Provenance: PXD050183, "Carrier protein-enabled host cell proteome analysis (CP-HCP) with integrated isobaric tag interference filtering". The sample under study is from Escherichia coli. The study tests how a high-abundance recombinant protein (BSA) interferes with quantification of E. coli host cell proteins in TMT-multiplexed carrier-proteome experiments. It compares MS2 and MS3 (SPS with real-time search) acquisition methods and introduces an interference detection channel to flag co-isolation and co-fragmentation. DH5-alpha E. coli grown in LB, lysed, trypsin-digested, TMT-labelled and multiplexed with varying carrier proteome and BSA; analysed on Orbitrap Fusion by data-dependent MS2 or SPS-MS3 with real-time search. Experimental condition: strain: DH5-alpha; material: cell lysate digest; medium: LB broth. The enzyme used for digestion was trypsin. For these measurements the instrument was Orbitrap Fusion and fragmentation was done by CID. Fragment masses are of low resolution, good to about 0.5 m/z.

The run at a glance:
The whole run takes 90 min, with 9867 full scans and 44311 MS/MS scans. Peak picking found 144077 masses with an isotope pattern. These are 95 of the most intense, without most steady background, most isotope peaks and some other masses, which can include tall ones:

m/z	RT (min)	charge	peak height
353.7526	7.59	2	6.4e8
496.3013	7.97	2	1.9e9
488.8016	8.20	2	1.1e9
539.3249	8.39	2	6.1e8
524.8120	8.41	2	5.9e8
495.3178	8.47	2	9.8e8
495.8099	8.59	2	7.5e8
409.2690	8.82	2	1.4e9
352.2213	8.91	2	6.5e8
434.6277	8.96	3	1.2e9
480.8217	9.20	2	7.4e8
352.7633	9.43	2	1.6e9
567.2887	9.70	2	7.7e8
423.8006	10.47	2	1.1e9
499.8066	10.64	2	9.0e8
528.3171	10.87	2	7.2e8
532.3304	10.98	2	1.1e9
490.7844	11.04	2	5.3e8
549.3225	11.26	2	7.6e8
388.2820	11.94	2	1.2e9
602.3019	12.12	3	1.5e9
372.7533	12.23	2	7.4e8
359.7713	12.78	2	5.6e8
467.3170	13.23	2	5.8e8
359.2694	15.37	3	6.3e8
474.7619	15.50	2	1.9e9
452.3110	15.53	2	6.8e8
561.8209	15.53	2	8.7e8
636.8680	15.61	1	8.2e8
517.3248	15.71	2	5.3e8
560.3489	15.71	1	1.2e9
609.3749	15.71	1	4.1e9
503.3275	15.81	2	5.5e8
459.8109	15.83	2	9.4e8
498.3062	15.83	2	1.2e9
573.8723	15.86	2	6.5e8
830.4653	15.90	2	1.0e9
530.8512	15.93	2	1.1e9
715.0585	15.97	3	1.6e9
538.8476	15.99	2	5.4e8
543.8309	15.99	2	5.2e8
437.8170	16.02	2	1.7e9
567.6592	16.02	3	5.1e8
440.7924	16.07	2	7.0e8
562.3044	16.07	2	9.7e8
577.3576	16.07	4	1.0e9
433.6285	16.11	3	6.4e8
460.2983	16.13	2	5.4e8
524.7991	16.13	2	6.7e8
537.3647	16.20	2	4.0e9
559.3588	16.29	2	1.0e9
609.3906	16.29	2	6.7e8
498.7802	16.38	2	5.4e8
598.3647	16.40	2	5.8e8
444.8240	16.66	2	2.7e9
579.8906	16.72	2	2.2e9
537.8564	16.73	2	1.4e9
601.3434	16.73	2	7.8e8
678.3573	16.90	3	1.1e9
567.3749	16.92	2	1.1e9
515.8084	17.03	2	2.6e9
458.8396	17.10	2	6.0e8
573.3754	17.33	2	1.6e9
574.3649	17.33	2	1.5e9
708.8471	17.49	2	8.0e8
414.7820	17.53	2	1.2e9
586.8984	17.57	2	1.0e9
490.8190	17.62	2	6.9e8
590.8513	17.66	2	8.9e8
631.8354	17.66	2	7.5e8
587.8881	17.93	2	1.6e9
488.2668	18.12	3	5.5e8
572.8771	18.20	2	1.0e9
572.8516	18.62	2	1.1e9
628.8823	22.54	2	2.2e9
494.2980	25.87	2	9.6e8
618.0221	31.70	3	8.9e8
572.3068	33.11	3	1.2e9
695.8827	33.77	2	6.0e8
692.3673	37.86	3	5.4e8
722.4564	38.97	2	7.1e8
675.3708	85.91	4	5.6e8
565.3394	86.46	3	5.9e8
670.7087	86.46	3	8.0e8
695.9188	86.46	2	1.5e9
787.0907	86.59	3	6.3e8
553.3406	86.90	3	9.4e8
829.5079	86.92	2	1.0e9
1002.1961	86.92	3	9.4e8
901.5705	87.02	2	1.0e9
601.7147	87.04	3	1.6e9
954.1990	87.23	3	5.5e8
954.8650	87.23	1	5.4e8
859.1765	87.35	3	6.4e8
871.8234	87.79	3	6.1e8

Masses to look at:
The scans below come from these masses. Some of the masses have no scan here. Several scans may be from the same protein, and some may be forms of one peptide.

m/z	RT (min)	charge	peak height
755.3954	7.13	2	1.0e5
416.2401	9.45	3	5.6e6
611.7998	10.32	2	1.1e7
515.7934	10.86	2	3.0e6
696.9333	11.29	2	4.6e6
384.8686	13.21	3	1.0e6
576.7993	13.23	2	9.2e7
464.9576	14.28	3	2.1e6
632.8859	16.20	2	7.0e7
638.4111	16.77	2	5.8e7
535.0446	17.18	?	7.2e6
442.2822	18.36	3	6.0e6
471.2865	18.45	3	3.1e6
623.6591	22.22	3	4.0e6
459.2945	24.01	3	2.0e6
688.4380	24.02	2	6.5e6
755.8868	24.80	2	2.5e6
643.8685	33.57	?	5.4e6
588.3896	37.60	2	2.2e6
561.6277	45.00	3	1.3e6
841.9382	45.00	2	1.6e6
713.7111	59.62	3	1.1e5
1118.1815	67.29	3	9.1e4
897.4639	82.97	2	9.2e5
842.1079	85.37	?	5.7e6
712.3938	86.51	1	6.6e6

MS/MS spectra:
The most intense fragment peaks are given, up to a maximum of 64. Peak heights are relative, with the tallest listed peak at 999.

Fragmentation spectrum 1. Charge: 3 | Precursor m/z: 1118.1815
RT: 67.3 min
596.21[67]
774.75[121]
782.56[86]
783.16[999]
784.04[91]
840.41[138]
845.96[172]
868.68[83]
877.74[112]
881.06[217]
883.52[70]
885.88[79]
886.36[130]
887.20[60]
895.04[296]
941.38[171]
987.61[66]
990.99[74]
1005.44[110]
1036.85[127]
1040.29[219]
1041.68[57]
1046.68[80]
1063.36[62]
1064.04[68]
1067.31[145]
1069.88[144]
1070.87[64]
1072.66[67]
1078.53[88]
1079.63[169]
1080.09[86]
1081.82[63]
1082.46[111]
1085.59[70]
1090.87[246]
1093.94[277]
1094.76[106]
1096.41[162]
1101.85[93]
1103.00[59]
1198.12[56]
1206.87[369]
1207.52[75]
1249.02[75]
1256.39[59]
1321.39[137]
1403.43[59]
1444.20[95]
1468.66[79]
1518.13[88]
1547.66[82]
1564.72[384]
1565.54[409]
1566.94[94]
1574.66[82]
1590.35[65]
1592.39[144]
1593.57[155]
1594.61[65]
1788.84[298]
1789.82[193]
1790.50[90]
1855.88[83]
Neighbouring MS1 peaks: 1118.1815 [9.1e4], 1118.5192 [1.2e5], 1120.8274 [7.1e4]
Best hit: (tmt)-SMLTSQQDENDNPVPDALQVTDEEYER
Chance of being right: 0.90
Ions assigned: 596.21 [y4], 783.16 [y13^2+], 840.41 [y6], 881.06 [y15^2+], 885.88 [b14-H2O^2+], 895.04 [b14^2+], 941.38 [y7], 987.61 [b7-H2O], 1005.44 [b7], 1036.85 [b17^2+], 1040.29 [y8], 1206.87 [b20^2+], 1547.66 [y13-NH3], 1564.72 [y13], 1565.54 [y13 M+1], 1574.66 [b12-H2O], 1788.84 [b14], 1789.82 [b14 M+1]

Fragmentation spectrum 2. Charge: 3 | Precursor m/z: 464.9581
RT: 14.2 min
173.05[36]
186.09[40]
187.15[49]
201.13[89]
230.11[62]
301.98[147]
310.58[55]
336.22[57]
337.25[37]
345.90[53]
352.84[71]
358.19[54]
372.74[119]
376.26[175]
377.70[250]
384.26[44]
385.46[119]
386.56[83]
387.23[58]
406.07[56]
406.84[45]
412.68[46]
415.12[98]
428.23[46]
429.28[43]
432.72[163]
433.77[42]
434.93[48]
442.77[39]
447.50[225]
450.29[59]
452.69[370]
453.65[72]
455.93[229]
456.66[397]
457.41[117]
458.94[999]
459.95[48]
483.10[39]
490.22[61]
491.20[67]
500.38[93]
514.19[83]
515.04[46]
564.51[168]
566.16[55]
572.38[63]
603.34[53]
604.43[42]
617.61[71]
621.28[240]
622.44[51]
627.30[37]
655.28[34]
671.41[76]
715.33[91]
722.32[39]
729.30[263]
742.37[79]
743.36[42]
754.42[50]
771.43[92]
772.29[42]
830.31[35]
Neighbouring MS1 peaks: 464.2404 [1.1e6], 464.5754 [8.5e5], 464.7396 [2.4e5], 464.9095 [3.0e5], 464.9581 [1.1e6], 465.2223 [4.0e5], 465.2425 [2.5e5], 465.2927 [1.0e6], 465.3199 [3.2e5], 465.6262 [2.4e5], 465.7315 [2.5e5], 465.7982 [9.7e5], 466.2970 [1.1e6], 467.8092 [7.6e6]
Best hit: K(tmt)VDVTGTSK(tmt)
Chance of being right: 0.35
Alternatives: (tmt)-KVDVTGTSK(tmt) (0.30)
Ions assigned, assuming the first: 336.22 [b4^2+], 376.26 [y1], 377.70 [b5-H2O^2+], 415.12 [b6^2+], 456.66 [b7-H2O^2+], 457.41 [b2], 458.94 [precursor-H2O^3+], 500.38 [b8-H2O^2+], 564.51 [y3], 572.38 [b3], 621.28 [y4], 622.44 [y4 M+1], 671.41 [b4], 722.32 [y5]

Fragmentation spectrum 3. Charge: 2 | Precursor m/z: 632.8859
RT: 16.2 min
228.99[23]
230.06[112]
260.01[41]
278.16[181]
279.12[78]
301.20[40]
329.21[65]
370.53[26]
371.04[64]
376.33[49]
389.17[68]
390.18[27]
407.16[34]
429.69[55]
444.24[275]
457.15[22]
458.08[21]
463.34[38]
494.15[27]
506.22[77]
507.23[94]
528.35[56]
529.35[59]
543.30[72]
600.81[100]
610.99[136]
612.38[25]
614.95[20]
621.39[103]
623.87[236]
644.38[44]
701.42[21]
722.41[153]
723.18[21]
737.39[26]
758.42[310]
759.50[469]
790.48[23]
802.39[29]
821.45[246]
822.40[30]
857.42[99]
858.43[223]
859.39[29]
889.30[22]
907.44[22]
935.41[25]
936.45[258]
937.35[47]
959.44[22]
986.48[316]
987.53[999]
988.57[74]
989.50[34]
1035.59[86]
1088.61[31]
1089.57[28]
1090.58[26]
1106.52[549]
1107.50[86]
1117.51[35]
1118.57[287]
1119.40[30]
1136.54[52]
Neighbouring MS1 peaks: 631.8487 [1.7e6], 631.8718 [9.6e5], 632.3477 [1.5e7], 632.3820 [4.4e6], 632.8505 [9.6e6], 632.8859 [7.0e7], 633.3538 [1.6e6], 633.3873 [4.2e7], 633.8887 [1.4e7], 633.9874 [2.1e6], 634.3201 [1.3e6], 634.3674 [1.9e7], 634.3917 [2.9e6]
Best hit: (tmt)-VDVTGTSK(tmt)
Chance of being right: 0.99
Ions assigned: 301.20 [a1], 329.21 [b1], 376.33 [y1], 444.24 [b2], 463.34 [y2], 543.30 [b3], 621.39 [y4], 623.87 [precursor-H2O^2+], 644.38 [b4], 701.42 [b5], 722.41 [y5], 802.39 [b6], 821.45 [y6], 822.40 [y6 M+1], 936.45 [y7], 937.35 [y7 M+1]

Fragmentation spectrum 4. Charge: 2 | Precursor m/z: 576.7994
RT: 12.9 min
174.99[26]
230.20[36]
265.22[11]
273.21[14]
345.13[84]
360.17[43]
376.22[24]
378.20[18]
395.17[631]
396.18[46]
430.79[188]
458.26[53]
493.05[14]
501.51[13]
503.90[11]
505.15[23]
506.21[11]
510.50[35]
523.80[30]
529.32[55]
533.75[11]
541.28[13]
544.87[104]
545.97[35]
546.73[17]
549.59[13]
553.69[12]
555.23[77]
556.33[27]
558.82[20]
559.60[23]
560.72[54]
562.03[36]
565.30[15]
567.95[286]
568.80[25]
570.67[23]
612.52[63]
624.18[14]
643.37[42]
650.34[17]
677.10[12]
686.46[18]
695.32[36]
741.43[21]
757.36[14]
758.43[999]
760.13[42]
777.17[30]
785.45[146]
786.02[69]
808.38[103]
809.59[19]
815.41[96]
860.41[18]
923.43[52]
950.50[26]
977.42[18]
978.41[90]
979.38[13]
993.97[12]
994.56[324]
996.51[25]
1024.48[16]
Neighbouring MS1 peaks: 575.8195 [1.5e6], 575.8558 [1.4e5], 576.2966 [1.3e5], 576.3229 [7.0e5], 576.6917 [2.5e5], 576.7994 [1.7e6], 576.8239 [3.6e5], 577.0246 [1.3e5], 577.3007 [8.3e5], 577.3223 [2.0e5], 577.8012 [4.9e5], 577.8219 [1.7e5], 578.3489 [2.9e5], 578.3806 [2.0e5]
Best hit: (tmt)-DLANDGYR
Chance of being right: 0.99
Ions assigned: 174.99 [y1], 345.13 [b1], 395.17 [y3], 396.18 [y3 M+1], 458.26 [b2], 529.32 [b3], 567.95 [precursor-H2O^2+], 643.37 [b4], 695.32 [y6], 741.43 [b5-NH3], 758.43 [b5], 808.38 [y7], 815.41 [b6], 950.50 [a7], 978.41 [b7], 979.38 [b7 M+1]

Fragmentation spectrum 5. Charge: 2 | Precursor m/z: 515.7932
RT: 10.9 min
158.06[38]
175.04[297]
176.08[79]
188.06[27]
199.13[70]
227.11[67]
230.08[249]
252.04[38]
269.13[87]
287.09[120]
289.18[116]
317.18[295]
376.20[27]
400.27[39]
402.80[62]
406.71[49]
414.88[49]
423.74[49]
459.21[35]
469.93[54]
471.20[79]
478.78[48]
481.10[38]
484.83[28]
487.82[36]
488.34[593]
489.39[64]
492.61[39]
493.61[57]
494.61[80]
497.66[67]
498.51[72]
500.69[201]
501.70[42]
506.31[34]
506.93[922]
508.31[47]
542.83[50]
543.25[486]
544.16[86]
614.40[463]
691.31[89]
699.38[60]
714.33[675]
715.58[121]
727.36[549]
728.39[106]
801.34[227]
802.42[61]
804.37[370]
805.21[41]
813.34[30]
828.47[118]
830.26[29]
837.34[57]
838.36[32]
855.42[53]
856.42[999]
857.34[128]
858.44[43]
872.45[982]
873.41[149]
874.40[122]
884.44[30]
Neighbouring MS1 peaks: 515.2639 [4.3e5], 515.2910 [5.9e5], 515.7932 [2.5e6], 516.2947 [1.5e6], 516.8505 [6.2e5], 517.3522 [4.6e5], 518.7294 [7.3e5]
Best hit: (tmt)-SPEAIER
Chance of being right: 0.95
Ions assigned: 158.06 [y1-NH3], 175.04 [y1], 287.09 [y2-NH3], 289.18 [a1], 317.18 [b1], 400.27 [y3-NH3], 471.20 [y4-NH3], 488.34 [y4], 489.39 [y4 M+1], 506.93 [precursor-H2O^2+], 543.25 [b3], 544.16 [b3 M+1], 614.40 [b4], 699.38 [a5], 714.33 [y6], 727.36 [b5], 728.39 [b5 M+1], 828.47 [a6], 856.42 [b6], 857.34 [b6 M+1]

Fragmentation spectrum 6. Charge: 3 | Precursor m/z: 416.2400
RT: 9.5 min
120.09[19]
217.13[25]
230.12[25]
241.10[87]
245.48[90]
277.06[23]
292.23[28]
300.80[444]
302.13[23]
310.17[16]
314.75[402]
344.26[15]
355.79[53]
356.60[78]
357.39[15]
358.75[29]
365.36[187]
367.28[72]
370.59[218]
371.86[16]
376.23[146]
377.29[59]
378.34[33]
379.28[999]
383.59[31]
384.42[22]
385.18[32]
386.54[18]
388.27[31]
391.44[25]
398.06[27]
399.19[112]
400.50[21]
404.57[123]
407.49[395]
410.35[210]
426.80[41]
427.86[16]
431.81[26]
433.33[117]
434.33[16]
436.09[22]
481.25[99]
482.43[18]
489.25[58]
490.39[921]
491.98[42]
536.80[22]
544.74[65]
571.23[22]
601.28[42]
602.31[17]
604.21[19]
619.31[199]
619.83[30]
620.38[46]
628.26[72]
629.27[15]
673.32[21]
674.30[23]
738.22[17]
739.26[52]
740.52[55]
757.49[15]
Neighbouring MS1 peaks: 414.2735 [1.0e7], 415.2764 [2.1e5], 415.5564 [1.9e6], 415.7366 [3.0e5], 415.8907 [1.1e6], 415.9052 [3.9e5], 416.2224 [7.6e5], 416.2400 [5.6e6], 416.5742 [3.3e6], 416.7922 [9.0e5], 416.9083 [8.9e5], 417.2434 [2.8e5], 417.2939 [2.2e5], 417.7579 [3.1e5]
Best hit: (tmt)-HNFEGGK(tmt)
Chance of being right: 0.99
Ions assigned: 241.10 [b2^2+], 314.75 [b3^2+], 367.28 [b1], 370.59 [b4-H2O^2+ or b4-NH3^2+], 376.23 [y1], 379.28 [b4^2+], 399.19 [b5-NH3^2+ or b5-H2O^2+], 407.49 [b5^2+], 410.35 [precursor-H2O^3+], 433.33 [y2], 434.33 [y2 M+1], 481.25 [b2], 482.43 [b2 M+1], 490.39 [y3], 619.31 [y4], 628.26 [b3], 629.27 [b3 M+1]

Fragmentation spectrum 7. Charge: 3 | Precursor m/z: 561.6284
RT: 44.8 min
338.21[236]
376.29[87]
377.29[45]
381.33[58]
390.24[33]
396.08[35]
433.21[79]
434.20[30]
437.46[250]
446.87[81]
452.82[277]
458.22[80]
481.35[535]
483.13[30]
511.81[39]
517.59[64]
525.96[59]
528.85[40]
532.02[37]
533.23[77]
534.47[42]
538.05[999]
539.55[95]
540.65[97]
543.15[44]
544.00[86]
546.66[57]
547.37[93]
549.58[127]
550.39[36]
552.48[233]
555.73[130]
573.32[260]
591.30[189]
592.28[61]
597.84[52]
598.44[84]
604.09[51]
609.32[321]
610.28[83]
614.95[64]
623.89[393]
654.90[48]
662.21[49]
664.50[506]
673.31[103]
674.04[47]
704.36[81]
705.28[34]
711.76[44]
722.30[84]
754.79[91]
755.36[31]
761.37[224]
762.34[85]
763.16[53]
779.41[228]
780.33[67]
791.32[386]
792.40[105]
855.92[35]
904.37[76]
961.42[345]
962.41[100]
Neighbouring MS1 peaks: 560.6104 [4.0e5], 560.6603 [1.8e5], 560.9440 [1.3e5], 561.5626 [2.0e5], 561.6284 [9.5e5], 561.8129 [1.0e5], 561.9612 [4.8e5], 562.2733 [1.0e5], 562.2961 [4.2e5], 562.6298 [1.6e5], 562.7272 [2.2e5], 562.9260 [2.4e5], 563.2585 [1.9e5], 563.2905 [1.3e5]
Best hit: (tmt)-DMGEEIGLATVYR
Chance of being right: 0.99
Ions assigned: 338.21 [y2], 390.24 [y7^2+], 446.87 [y8^2+], 452.82 [b6^2+], 458.22 [b2-H2O], 481.35 [b7^2+], 533.23 [b3], 538.05 [b8^2+], 555.73 [precursor-H2O^3+], 573.32 [b9^2+], 591.30 [y5-H2O], 609.32 [y5], 610.28 [y5 M+1], 623.89 [b10^2+], 662.21 [b4], 664.50 [b11-H2O^2+], 673.31 [b11^2+], 704.36 [y6-H2O], 705.28 [y6-H2O M+1], 722.30 [y6], 754.79 [b12^2+], 761.37 [y7-H2O], 762.34 [y7-H2O M+1], 779.41 [y7], 780.33 [y7 M+1], 791.32 [b5], 792.40 [b5 M+1], 904.37 [b6], 961.42 [b7], 962.41 [b7 M+1]

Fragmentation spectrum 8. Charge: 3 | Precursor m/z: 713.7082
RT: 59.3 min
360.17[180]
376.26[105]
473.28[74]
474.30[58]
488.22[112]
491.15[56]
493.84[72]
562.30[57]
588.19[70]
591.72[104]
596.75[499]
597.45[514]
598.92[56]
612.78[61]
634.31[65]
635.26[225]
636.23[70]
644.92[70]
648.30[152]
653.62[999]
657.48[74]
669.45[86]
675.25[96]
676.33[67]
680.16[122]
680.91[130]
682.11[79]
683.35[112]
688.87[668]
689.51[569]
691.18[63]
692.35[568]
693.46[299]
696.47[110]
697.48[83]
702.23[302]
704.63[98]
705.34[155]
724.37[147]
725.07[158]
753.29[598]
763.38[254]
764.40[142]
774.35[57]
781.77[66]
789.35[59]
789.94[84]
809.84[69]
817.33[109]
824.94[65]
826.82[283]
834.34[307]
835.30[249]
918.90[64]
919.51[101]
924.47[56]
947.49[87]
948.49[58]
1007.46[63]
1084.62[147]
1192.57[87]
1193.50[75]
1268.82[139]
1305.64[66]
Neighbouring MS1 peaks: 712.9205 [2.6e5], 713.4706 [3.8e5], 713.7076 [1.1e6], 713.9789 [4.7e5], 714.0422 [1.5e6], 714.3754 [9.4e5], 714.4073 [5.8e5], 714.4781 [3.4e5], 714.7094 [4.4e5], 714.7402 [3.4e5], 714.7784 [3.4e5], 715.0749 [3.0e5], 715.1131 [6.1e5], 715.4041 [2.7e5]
Best hit: (tmt)-VEESLGYNAIAAGFQGQR
Chance of being right: 0.99
Ions assigned: 360.17 [y3], 488.22 [y4], 596.75 [b9^2+], 635.26 [y5], 636.23 [y5 M+1], 648.30 [y12^2+], 653.62 [b10^2+], 675.25 [y6-NH3], 688.87 [b11^2+], 692.35 [y6], 693.46 [y6 M+1], 724.37 [b12^2+], 753.29 [b13^2+], 763.38 [y7], 764.40 [y7 M+1], 817.33 [y8-NH3 or b14-H2O^2+], 826.82 [b14^2+], 834.34 [y8], 918.90 [b16^2+], 947.49 [y9], 948.49 [y9 M+1], 1007.46 [b7], 1192.57 [b9], 1193.50 [b9 M+1], 1305.64 [b10]

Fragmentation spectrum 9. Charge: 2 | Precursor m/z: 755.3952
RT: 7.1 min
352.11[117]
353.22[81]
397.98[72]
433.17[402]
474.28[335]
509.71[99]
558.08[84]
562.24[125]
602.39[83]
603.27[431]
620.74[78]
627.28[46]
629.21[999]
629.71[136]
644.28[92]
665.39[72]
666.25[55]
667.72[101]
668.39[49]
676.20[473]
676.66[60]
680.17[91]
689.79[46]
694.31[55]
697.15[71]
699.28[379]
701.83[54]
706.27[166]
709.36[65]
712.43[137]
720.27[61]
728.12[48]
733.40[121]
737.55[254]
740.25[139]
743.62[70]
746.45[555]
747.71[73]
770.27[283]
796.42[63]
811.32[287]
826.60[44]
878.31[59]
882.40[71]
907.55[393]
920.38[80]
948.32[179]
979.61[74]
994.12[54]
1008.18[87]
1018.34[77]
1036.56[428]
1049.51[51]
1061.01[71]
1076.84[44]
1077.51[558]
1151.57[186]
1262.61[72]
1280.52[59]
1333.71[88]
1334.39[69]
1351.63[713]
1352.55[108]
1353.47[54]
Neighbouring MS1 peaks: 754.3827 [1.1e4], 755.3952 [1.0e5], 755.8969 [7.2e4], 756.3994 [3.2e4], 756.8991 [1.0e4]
Best hit: (tmt)-EDEHAHEGK(tmt)
Chance of being right: 0.99
Ions assigned: 433.17 [y2], 474.28 [b2], 509.71 [y7-H2O^2+], 562.24 [y3], 603.27 [b3], 699.28 [y4], 740.25 [b4], 746.45 [precursor-H2O^2+], 770.27 [y5], 811.32 [b5], 907.55 [y6], 920.38 [a6], 948.32 [b6], 1018.34 [y7-H2O], 1036.56 [y7], 1049.51 [a7], 1077.51 [b7], 1151.57 [y8]

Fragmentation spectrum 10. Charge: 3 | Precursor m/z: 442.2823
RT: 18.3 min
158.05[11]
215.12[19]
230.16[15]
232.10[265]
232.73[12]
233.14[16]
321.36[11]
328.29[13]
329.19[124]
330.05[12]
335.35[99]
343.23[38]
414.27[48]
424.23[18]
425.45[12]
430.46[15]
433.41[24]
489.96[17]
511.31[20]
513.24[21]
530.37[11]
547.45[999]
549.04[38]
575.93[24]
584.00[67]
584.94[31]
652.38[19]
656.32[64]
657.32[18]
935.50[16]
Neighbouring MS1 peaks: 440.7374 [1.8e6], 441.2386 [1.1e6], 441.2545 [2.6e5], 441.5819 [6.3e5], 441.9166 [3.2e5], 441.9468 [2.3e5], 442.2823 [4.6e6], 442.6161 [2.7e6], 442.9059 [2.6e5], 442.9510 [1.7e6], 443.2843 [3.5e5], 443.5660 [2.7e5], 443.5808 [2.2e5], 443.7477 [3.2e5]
Best hit: (tmt)-IGIRPVIDGR
Chance of being right: 0.99
Ions assigned: 232.10 [y2], 329.19 [y3-H2O or y6^2+], 335.35 [b4^2+], 343.23 [b1], 433.41 [b6^2+], 513.24 [b3], 547.45 [b8^2+], 575.93 [b9^2+], 656.32 [y6], 657.32 [y6 M+1]

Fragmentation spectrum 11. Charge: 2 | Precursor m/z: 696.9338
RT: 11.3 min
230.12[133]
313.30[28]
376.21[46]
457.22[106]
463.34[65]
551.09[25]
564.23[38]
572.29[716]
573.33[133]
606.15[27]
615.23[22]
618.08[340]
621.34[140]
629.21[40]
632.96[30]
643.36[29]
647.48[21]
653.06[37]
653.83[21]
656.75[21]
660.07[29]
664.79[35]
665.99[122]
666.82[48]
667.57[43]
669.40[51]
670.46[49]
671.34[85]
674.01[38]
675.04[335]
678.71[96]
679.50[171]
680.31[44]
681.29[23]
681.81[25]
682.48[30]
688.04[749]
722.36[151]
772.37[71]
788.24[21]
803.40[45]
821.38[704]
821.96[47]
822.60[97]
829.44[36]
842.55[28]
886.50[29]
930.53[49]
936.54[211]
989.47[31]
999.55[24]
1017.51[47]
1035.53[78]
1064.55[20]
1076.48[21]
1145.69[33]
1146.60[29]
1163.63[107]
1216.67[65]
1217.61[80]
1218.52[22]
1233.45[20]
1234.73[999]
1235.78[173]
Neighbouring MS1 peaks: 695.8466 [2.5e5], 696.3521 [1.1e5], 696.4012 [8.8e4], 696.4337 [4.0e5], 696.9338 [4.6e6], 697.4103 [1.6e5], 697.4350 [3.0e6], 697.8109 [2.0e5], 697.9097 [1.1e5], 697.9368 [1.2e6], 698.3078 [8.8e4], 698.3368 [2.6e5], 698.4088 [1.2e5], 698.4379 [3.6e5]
Relative to scan 3, this peptide measures about 128.10 Da heavier. The peaks in common include scan 3's y1, y2, y4, y5, y6 and y7. Moved by the same mass: that scan's b1 to 457.22 (b2 here), b2 to 572.29 (b3 here), b3 to 671.34 (b4 here), b4 to 772.37 (b5 here), b5 to 829.44 (b6 here).
Best hit: K(tmt)VDVTGTSK(tmt)
Chance of being right: 0.85
Alternatives: (tmt)-KVDVTGTSK(tmt) (0.10)
Ions assigned, assuming the first: 376.21 [y1], 457.22 [b2], 463.34 [y2], 564.23 [y3], 572.29 [b3], 573.33 [b3 M+1], 621.34 [y4], 643.36 [a4], 671.34 [b4], 688.04 [precursor-H2O^2+], 722.36 [y5], 772.37 [b5], 803.40 [y6-H2O], 821.38 [y6], 829.44 [b6], 930.53 [b7], 936.54 [y7], 989.47 [a8], 999.55 [b8-H2O], 1035.53 [y8]

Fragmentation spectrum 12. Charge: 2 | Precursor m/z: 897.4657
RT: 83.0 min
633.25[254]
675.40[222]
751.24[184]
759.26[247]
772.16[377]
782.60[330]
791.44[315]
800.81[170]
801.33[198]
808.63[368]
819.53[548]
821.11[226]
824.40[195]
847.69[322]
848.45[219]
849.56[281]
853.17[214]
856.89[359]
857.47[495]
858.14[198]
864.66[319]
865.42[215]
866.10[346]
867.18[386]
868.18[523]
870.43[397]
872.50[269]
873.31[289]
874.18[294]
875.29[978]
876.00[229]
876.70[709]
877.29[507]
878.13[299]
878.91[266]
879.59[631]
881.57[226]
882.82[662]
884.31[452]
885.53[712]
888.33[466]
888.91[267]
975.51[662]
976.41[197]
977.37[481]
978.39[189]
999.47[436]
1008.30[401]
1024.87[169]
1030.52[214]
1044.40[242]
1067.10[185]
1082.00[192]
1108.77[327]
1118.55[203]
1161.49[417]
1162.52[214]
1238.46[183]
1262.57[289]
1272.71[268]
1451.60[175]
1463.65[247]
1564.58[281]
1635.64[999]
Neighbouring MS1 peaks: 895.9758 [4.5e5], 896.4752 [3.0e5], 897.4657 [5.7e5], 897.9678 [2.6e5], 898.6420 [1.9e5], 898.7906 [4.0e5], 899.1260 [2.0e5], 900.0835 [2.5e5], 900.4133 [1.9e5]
Best hit: (tmt)-TNSTWPTTWFAPR
Chance of being right: 0.99
Ions assigned: 633.25 [b4], 675.40 [y11^2+], 801.33 [b5-H2O], 819.53 [b5], 888.33 [precursor-H2O^2+], 975.51 [y8], 976.41 [y8 M+1], 999.47 [b7-H2O], 1118.55 [b8], 1161.49 [y9], 1162.52 [y9 M+1], 1262.57 [y10], 1451.60 [b10], 1463.65 [y12]

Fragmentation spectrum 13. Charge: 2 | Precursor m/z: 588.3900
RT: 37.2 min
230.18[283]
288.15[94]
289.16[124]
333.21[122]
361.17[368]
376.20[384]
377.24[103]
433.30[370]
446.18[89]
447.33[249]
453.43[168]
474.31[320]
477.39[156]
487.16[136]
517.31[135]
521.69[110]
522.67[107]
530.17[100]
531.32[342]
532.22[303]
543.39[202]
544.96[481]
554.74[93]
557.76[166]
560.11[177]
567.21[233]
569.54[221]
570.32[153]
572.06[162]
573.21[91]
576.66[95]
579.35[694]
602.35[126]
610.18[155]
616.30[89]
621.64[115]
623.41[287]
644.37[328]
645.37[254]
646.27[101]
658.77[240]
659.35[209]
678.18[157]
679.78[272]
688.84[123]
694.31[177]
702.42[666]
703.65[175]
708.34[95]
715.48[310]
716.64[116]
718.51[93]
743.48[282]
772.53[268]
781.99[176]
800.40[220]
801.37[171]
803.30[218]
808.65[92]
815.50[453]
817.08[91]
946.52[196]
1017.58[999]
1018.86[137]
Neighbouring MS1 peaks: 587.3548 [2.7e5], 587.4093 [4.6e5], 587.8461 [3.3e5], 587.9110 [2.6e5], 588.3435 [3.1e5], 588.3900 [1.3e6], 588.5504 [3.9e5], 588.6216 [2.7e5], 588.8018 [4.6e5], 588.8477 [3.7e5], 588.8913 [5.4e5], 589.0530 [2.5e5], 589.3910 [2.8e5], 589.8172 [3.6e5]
Best hit: (tmt)-MIGLVGK(tmt)
Chance of being right: 0.99
Ions assigned: 333.21 [a1], 361.17 [b1], 376.20 [y1], 377.24 [y1 M+1], 433.30 [y2], 446.18 [a2], 474.31 [b2], 531.32 [b3], 579.35 [precursor-H2O^2+], 644.37 [b4], 645.37 [y4], 646.27 [y4 M+1], 702.42 [y5], 743.48 [b5], 800.40 [b6], 815.50 [y6]

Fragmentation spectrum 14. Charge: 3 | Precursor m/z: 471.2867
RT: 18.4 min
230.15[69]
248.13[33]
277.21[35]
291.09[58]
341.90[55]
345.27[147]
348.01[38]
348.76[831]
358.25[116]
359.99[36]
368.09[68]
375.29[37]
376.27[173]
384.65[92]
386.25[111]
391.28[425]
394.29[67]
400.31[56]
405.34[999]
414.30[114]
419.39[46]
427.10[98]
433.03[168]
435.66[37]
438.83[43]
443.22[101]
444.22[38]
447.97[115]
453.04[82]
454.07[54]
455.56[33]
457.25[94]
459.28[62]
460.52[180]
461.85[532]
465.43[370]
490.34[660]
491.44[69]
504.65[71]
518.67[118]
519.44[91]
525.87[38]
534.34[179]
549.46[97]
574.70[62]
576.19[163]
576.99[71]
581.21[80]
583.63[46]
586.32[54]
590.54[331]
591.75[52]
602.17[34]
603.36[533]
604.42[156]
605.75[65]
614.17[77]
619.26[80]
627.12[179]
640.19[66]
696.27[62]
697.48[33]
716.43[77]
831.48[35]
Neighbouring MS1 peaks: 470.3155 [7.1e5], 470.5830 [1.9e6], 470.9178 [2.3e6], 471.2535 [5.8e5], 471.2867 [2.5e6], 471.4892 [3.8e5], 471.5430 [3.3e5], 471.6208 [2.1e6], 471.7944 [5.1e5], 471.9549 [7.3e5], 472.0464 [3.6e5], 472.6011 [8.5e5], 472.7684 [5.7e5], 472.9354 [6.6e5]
Best hit: (tmt)-DVHDILNK(tmt)
Chance of being right: 0.99
Ions assigned: 345.27 [b1], 348.76 [b4^2+], 358.25 [y1-H2O], 376.27 [y1], 405.34 [b5^2+], 453.04 [b6-H2O^2+], 461.85 [b6^2+], 465.43 [precursor-H2O^3+], 490.34 [y2], 491.44 [y2 M+1], 518.67 [b7^2+], 534.34 [y7^2+], 581.21 [b3], 603.36 [y3], 604.42 [y3 M+1], 696.27 [b4], 716.43 [y4], 831.48 [y5]

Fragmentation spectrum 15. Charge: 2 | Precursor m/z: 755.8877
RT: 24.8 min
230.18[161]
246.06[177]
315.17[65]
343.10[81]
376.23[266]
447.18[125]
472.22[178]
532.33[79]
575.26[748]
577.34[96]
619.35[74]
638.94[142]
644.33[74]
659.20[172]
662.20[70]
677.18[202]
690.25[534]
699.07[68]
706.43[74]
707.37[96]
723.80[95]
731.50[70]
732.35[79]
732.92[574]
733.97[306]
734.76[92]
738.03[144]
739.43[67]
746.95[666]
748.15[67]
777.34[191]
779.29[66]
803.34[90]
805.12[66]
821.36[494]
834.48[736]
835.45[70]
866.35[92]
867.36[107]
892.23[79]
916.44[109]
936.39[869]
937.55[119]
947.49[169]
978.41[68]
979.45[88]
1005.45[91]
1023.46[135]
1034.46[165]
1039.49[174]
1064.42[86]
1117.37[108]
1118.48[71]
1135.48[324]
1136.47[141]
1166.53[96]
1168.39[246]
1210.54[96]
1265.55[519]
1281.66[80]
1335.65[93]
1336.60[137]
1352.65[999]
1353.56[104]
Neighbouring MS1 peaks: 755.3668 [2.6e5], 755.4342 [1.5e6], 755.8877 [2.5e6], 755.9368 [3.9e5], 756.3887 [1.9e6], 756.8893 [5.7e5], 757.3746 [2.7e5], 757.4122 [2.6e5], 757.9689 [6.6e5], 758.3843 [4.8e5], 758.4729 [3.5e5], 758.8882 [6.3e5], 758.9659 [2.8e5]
Best hit: (tmt)-IEFSDDSIEAR
Chance of being right: 0.99
Ions assigned: 246.06 [y2], 315.17 [a1], 343.10 [b1], 447.18 [y8^2+], 472.22 [b2], 575.26 [y5], 619.35 [b3], 690.25 [y6], 706.43 [b4], 746.95 [precursor-H2O^2+], 803.34 [b5-H2O], 821.36 [b5], 892.23 [y8], 936.39 [b6], 937.55 [b6 M+1], 1005.45 [b7-H2O], 1023.46 [b7], 1039.49 [y9], 1168.39 [y10], 1265.55 [b9], 1336.60 [b10]

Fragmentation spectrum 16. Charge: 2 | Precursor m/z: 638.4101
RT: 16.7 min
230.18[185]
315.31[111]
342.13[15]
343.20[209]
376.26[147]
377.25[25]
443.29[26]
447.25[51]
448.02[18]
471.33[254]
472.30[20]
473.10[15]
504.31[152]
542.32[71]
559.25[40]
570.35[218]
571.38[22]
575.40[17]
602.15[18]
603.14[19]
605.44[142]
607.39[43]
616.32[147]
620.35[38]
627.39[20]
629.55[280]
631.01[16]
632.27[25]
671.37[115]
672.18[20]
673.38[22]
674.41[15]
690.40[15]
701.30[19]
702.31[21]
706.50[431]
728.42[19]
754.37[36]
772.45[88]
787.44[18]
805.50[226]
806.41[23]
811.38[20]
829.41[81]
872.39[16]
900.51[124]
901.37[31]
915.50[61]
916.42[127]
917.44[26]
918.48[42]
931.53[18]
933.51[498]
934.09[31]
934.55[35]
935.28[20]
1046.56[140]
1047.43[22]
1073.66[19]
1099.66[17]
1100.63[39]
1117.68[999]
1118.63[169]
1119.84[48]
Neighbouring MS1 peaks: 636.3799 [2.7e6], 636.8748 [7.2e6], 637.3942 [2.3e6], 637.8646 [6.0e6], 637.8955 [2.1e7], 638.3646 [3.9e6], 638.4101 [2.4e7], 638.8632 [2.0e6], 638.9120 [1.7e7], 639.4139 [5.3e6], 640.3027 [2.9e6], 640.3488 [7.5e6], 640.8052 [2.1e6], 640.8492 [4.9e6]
Best hit: (tmt)-IQVTTGAK(tmt)
Chance of being right: 0.99
Ions assigned: 315.31 [a1], 343.20 [b1], 376.26 [y1], 377.25 [y1 M+1], 443.29 [a2], 447.25 [y2], 471.33 [b2], 472.30 [b2 M+1], 504.31 [y3], 542.32 [a3], 570.35 [b3], 571.38 [b3 M+1], 605.44 [y4], 629.55 [precursor-H2O^2+], 671.37 [b4], 672.18 [b4 M+1], 706.50 [y5], 754.37 [b5-H2O], 772.45 [b5], 805.50 [y6], 806.41 [y6 M+1], 829.41 [b6], 900.51 [b7], 901.37 [b7 M+1], 915.50 [y7-H2O], 916.42 [y7-NH3], 917.44 [y7-NH3 M+1], 933.51 [y7]

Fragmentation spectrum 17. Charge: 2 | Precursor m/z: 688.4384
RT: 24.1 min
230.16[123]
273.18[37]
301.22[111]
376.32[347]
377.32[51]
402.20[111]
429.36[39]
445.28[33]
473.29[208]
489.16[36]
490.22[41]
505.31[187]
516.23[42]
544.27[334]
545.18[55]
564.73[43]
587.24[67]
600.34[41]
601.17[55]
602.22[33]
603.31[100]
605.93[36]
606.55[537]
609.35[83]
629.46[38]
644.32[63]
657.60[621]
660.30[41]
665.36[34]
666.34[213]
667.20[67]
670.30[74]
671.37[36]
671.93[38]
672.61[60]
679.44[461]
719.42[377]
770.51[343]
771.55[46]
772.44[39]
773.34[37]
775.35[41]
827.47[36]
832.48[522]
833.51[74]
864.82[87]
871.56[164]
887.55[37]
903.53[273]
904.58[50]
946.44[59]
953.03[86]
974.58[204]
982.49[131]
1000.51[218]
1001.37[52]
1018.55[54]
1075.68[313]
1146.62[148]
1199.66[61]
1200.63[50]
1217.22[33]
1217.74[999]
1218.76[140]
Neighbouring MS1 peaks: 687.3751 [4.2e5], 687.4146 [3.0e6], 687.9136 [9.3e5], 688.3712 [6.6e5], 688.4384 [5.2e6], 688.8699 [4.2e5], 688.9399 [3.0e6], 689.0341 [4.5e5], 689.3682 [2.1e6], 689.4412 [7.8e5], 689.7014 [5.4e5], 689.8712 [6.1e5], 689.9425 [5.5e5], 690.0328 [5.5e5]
Best hit: (tmt)-ATAALLTEK(tmt)
Chance of being right: 0.99
Ions assigned: 273.18 [a1], 301.22 [b1], 376.32 [y1], 377.32 [y1 M+1], 402.20 [b2], 445.28 [a3], 473.29 [b3], 505.31 [y2], 544.27 [b4], 545.18 [b4 M+1], 606.55 [y3], 629.46 [a5], 657.60 [b5], 679.44 [precursor-H2O^2+], 719.42 [y4], 770.51 [b6], 771.55 [b6 M+1], 832.48 [y5], 833.51 [y5 M+1], 871.56 [b7], 903.53 [y6], 904.58 [y6 M+1], 974.58 [y7], 982.49 [b8-H2O], 1000.51 [b8], 1001.37 [b8 M+1], 1075.68 [y8]

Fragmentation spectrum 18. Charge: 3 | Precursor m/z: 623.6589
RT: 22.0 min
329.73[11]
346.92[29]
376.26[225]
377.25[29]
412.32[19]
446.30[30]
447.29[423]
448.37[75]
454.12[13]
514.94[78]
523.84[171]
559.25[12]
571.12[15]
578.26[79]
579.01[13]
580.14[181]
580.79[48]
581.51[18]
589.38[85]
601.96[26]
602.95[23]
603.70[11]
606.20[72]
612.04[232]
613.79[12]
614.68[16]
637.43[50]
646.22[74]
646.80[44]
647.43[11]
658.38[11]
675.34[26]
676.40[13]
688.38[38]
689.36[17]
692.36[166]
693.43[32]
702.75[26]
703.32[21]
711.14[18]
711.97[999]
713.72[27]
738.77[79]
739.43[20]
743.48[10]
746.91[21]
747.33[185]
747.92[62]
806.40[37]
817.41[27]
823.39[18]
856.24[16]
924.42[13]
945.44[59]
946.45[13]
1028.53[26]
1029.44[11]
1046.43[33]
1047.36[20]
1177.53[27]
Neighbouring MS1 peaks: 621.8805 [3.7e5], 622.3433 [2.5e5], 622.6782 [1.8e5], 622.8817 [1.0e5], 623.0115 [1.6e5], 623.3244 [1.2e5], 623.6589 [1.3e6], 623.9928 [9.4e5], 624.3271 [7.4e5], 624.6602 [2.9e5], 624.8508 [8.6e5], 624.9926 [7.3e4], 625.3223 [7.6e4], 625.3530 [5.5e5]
Best hit: (tmt)-ESLEEQTMNMAK(tmt)
Chance of being right: 0.99
Ions assigned: 376.26 [y1], 377.25 [y1 M+1], 446.30 [b2], 447.29 [y2], 448.37 [y2 M+1], 523.84 [b7^2+], 578.26 [y3], 580.14 [b8-H2O^2+], 589.38 [b8^2+], 637.43 [b9-H2O^2+], 675.34 [y4-NH3], 676.40 [y4-NH3 M+1], 688.38 [b4], 689.36 [b4 M+1], 692.36 [y4], 693.43 [y4 M+1], 702.75 [b10-H2O^2+], 711.97 [b10^2+], 806.40 [y5-NH3], 817.41 [b5], 924.42 [y6], 945.44 [b6], 946.45 [b6 M+1], 1028.53 [b7-H2O], 1046.43 [b7], 1047.36 [b7 M+1], 1177.53 [b8]

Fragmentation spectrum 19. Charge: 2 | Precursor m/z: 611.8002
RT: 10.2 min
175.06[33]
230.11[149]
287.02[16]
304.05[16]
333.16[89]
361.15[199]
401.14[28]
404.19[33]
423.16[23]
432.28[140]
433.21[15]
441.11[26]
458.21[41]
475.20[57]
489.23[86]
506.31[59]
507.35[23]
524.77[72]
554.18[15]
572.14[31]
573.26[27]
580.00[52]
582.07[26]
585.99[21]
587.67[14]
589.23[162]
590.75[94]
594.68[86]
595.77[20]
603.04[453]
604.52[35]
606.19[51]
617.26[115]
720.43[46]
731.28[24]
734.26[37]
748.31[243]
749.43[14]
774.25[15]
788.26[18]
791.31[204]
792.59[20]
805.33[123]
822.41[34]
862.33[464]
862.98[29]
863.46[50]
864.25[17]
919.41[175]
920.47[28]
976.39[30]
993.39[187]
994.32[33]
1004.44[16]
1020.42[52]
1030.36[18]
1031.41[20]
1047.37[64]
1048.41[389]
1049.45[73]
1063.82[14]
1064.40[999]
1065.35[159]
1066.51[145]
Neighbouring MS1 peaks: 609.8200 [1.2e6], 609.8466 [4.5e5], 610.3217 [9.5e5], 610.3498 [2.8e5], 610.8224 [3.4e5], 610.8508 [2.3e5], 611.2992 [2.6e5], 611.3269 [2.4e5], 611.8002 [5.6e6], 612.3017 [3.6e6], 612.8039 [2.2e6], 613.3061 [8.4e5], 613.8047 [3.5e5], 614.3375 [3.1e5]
Best hit: (tmt)-MAGQMGNER
Chance of being right: 0.99
Ions assigned: 175.06 [y1], 333.16 [a1], 361.15 [b1], 401.14 [y3-NH3], 404.19 [a2], 432.28 [b2], 433.21 [b2 M+1], 458.21 [y4-NH3], 475.20 [y4], 489.23 [b3], 589.23 [y5-NH3], 603.04 [precursor-H2O^2+], 606.19 [y5], 617.26 [b4], 731.28 [b5-NH3], 734.26 [y6], 748.31 [b5], 749.43 [b5 M+1], 791.31 [y7], 805.33 [b6], 862.33 [y8], 919.41 [b7], 920.47 [b7 M+1], 1020.42 [a8], 1031.41 [b8-NH3], 1048.41 [b8], 1049.45 [b8 M+1]

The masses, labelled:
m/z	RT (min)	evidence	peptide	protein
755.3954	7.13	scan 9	(tmt)-EDEHAHEGK(tmt)	fur
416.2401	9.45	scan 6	(tmt)-HNFEGGK(tmt)	fur
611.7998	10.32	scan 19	(tmt)-MAGQMGNER	rplC
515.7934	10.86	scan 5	(tmt)-SPEAIER	fucI
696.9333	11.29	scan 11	K(tmt)VDVTGTSK(tmt) (site uncertain)	rplC
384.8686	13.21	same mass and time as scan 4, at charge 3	(tmt)-DLANDGYR	rplC
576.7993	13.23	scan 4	(tmt)-DLANDGYR	rplC
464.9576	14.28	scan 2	K(tmt)VDVTGTSK(tmt) (only a guess)	rplC, if the peptide is right
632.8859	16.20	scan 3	(tmt)-VDVTGTSK(tmt)	rplC
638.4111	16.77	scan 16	(tmt)-IQVTTGAK(tmt)	rplC
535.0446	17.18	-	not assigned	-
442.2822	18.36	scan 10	(tmt)-IGIRPVIDGR	fucI
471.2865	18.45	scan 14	(tmt)-DVHDILNK(tmt)	fucI
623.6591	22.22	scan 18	(tmt)-ESLEEQTMNMAK(tmt)	fucI
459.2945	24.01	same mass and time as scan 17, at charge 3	(tmt)-ATAALLTEK(tmt)	fucI
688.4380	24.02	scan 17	(tmt)-ATAALLTEK(tmt)	fucI
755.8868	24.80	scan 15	(tmt)-IEFSDDSIEAR	fur
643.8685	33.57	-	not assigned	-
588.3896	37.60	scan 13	(tmt)-MIGLVGK(tmt)	rplC
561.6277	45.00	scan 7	(tmt)-DMGEEIGLATVYR	fur
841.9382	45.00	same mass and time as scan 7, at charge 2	(tmt)-DMGEEIGLATVYR	fur
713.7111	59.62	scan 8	(tmt)-VEESLGYNAIAAGFQGQR	fucI
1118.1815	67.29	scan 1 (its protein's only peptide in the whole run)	(tmt)-SMLTSQQDENDNPVPDALQVTDEEYER	ravA (rests on one peptide)
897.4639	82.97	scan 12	(tmt)-TNSTWPTTWFAPR	fucI
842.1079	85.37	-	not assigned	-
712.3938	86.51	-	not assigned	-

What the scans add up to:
- Scans 3, 4, 11, 13, 16 and 19: 6 peptides of Large ribosomal subunit protein uL3 (rplC, P60440). These scans cover residues 1-7, 39-46, 48-55, 106-114 and 161-169 of its 209 residues. Scan 2 may belong here too.
- Scans 5, 8, 10, 12, 14, 17 and 18: 7 peptides of L-fucose isomerase (fucI, Q8X6R5). These scans cover residues 9-18, 24-44, 286-303, 367-373, 486-493 and 495-507 of its 591 residues.
- Scans 6, 7, 9 and 15: 4 peptides of Ferric uptake regulation protein (fur, P0A9B1). These scans cover residues 45-57, 71-77, 100-110 and 140-148 of its 148 residues.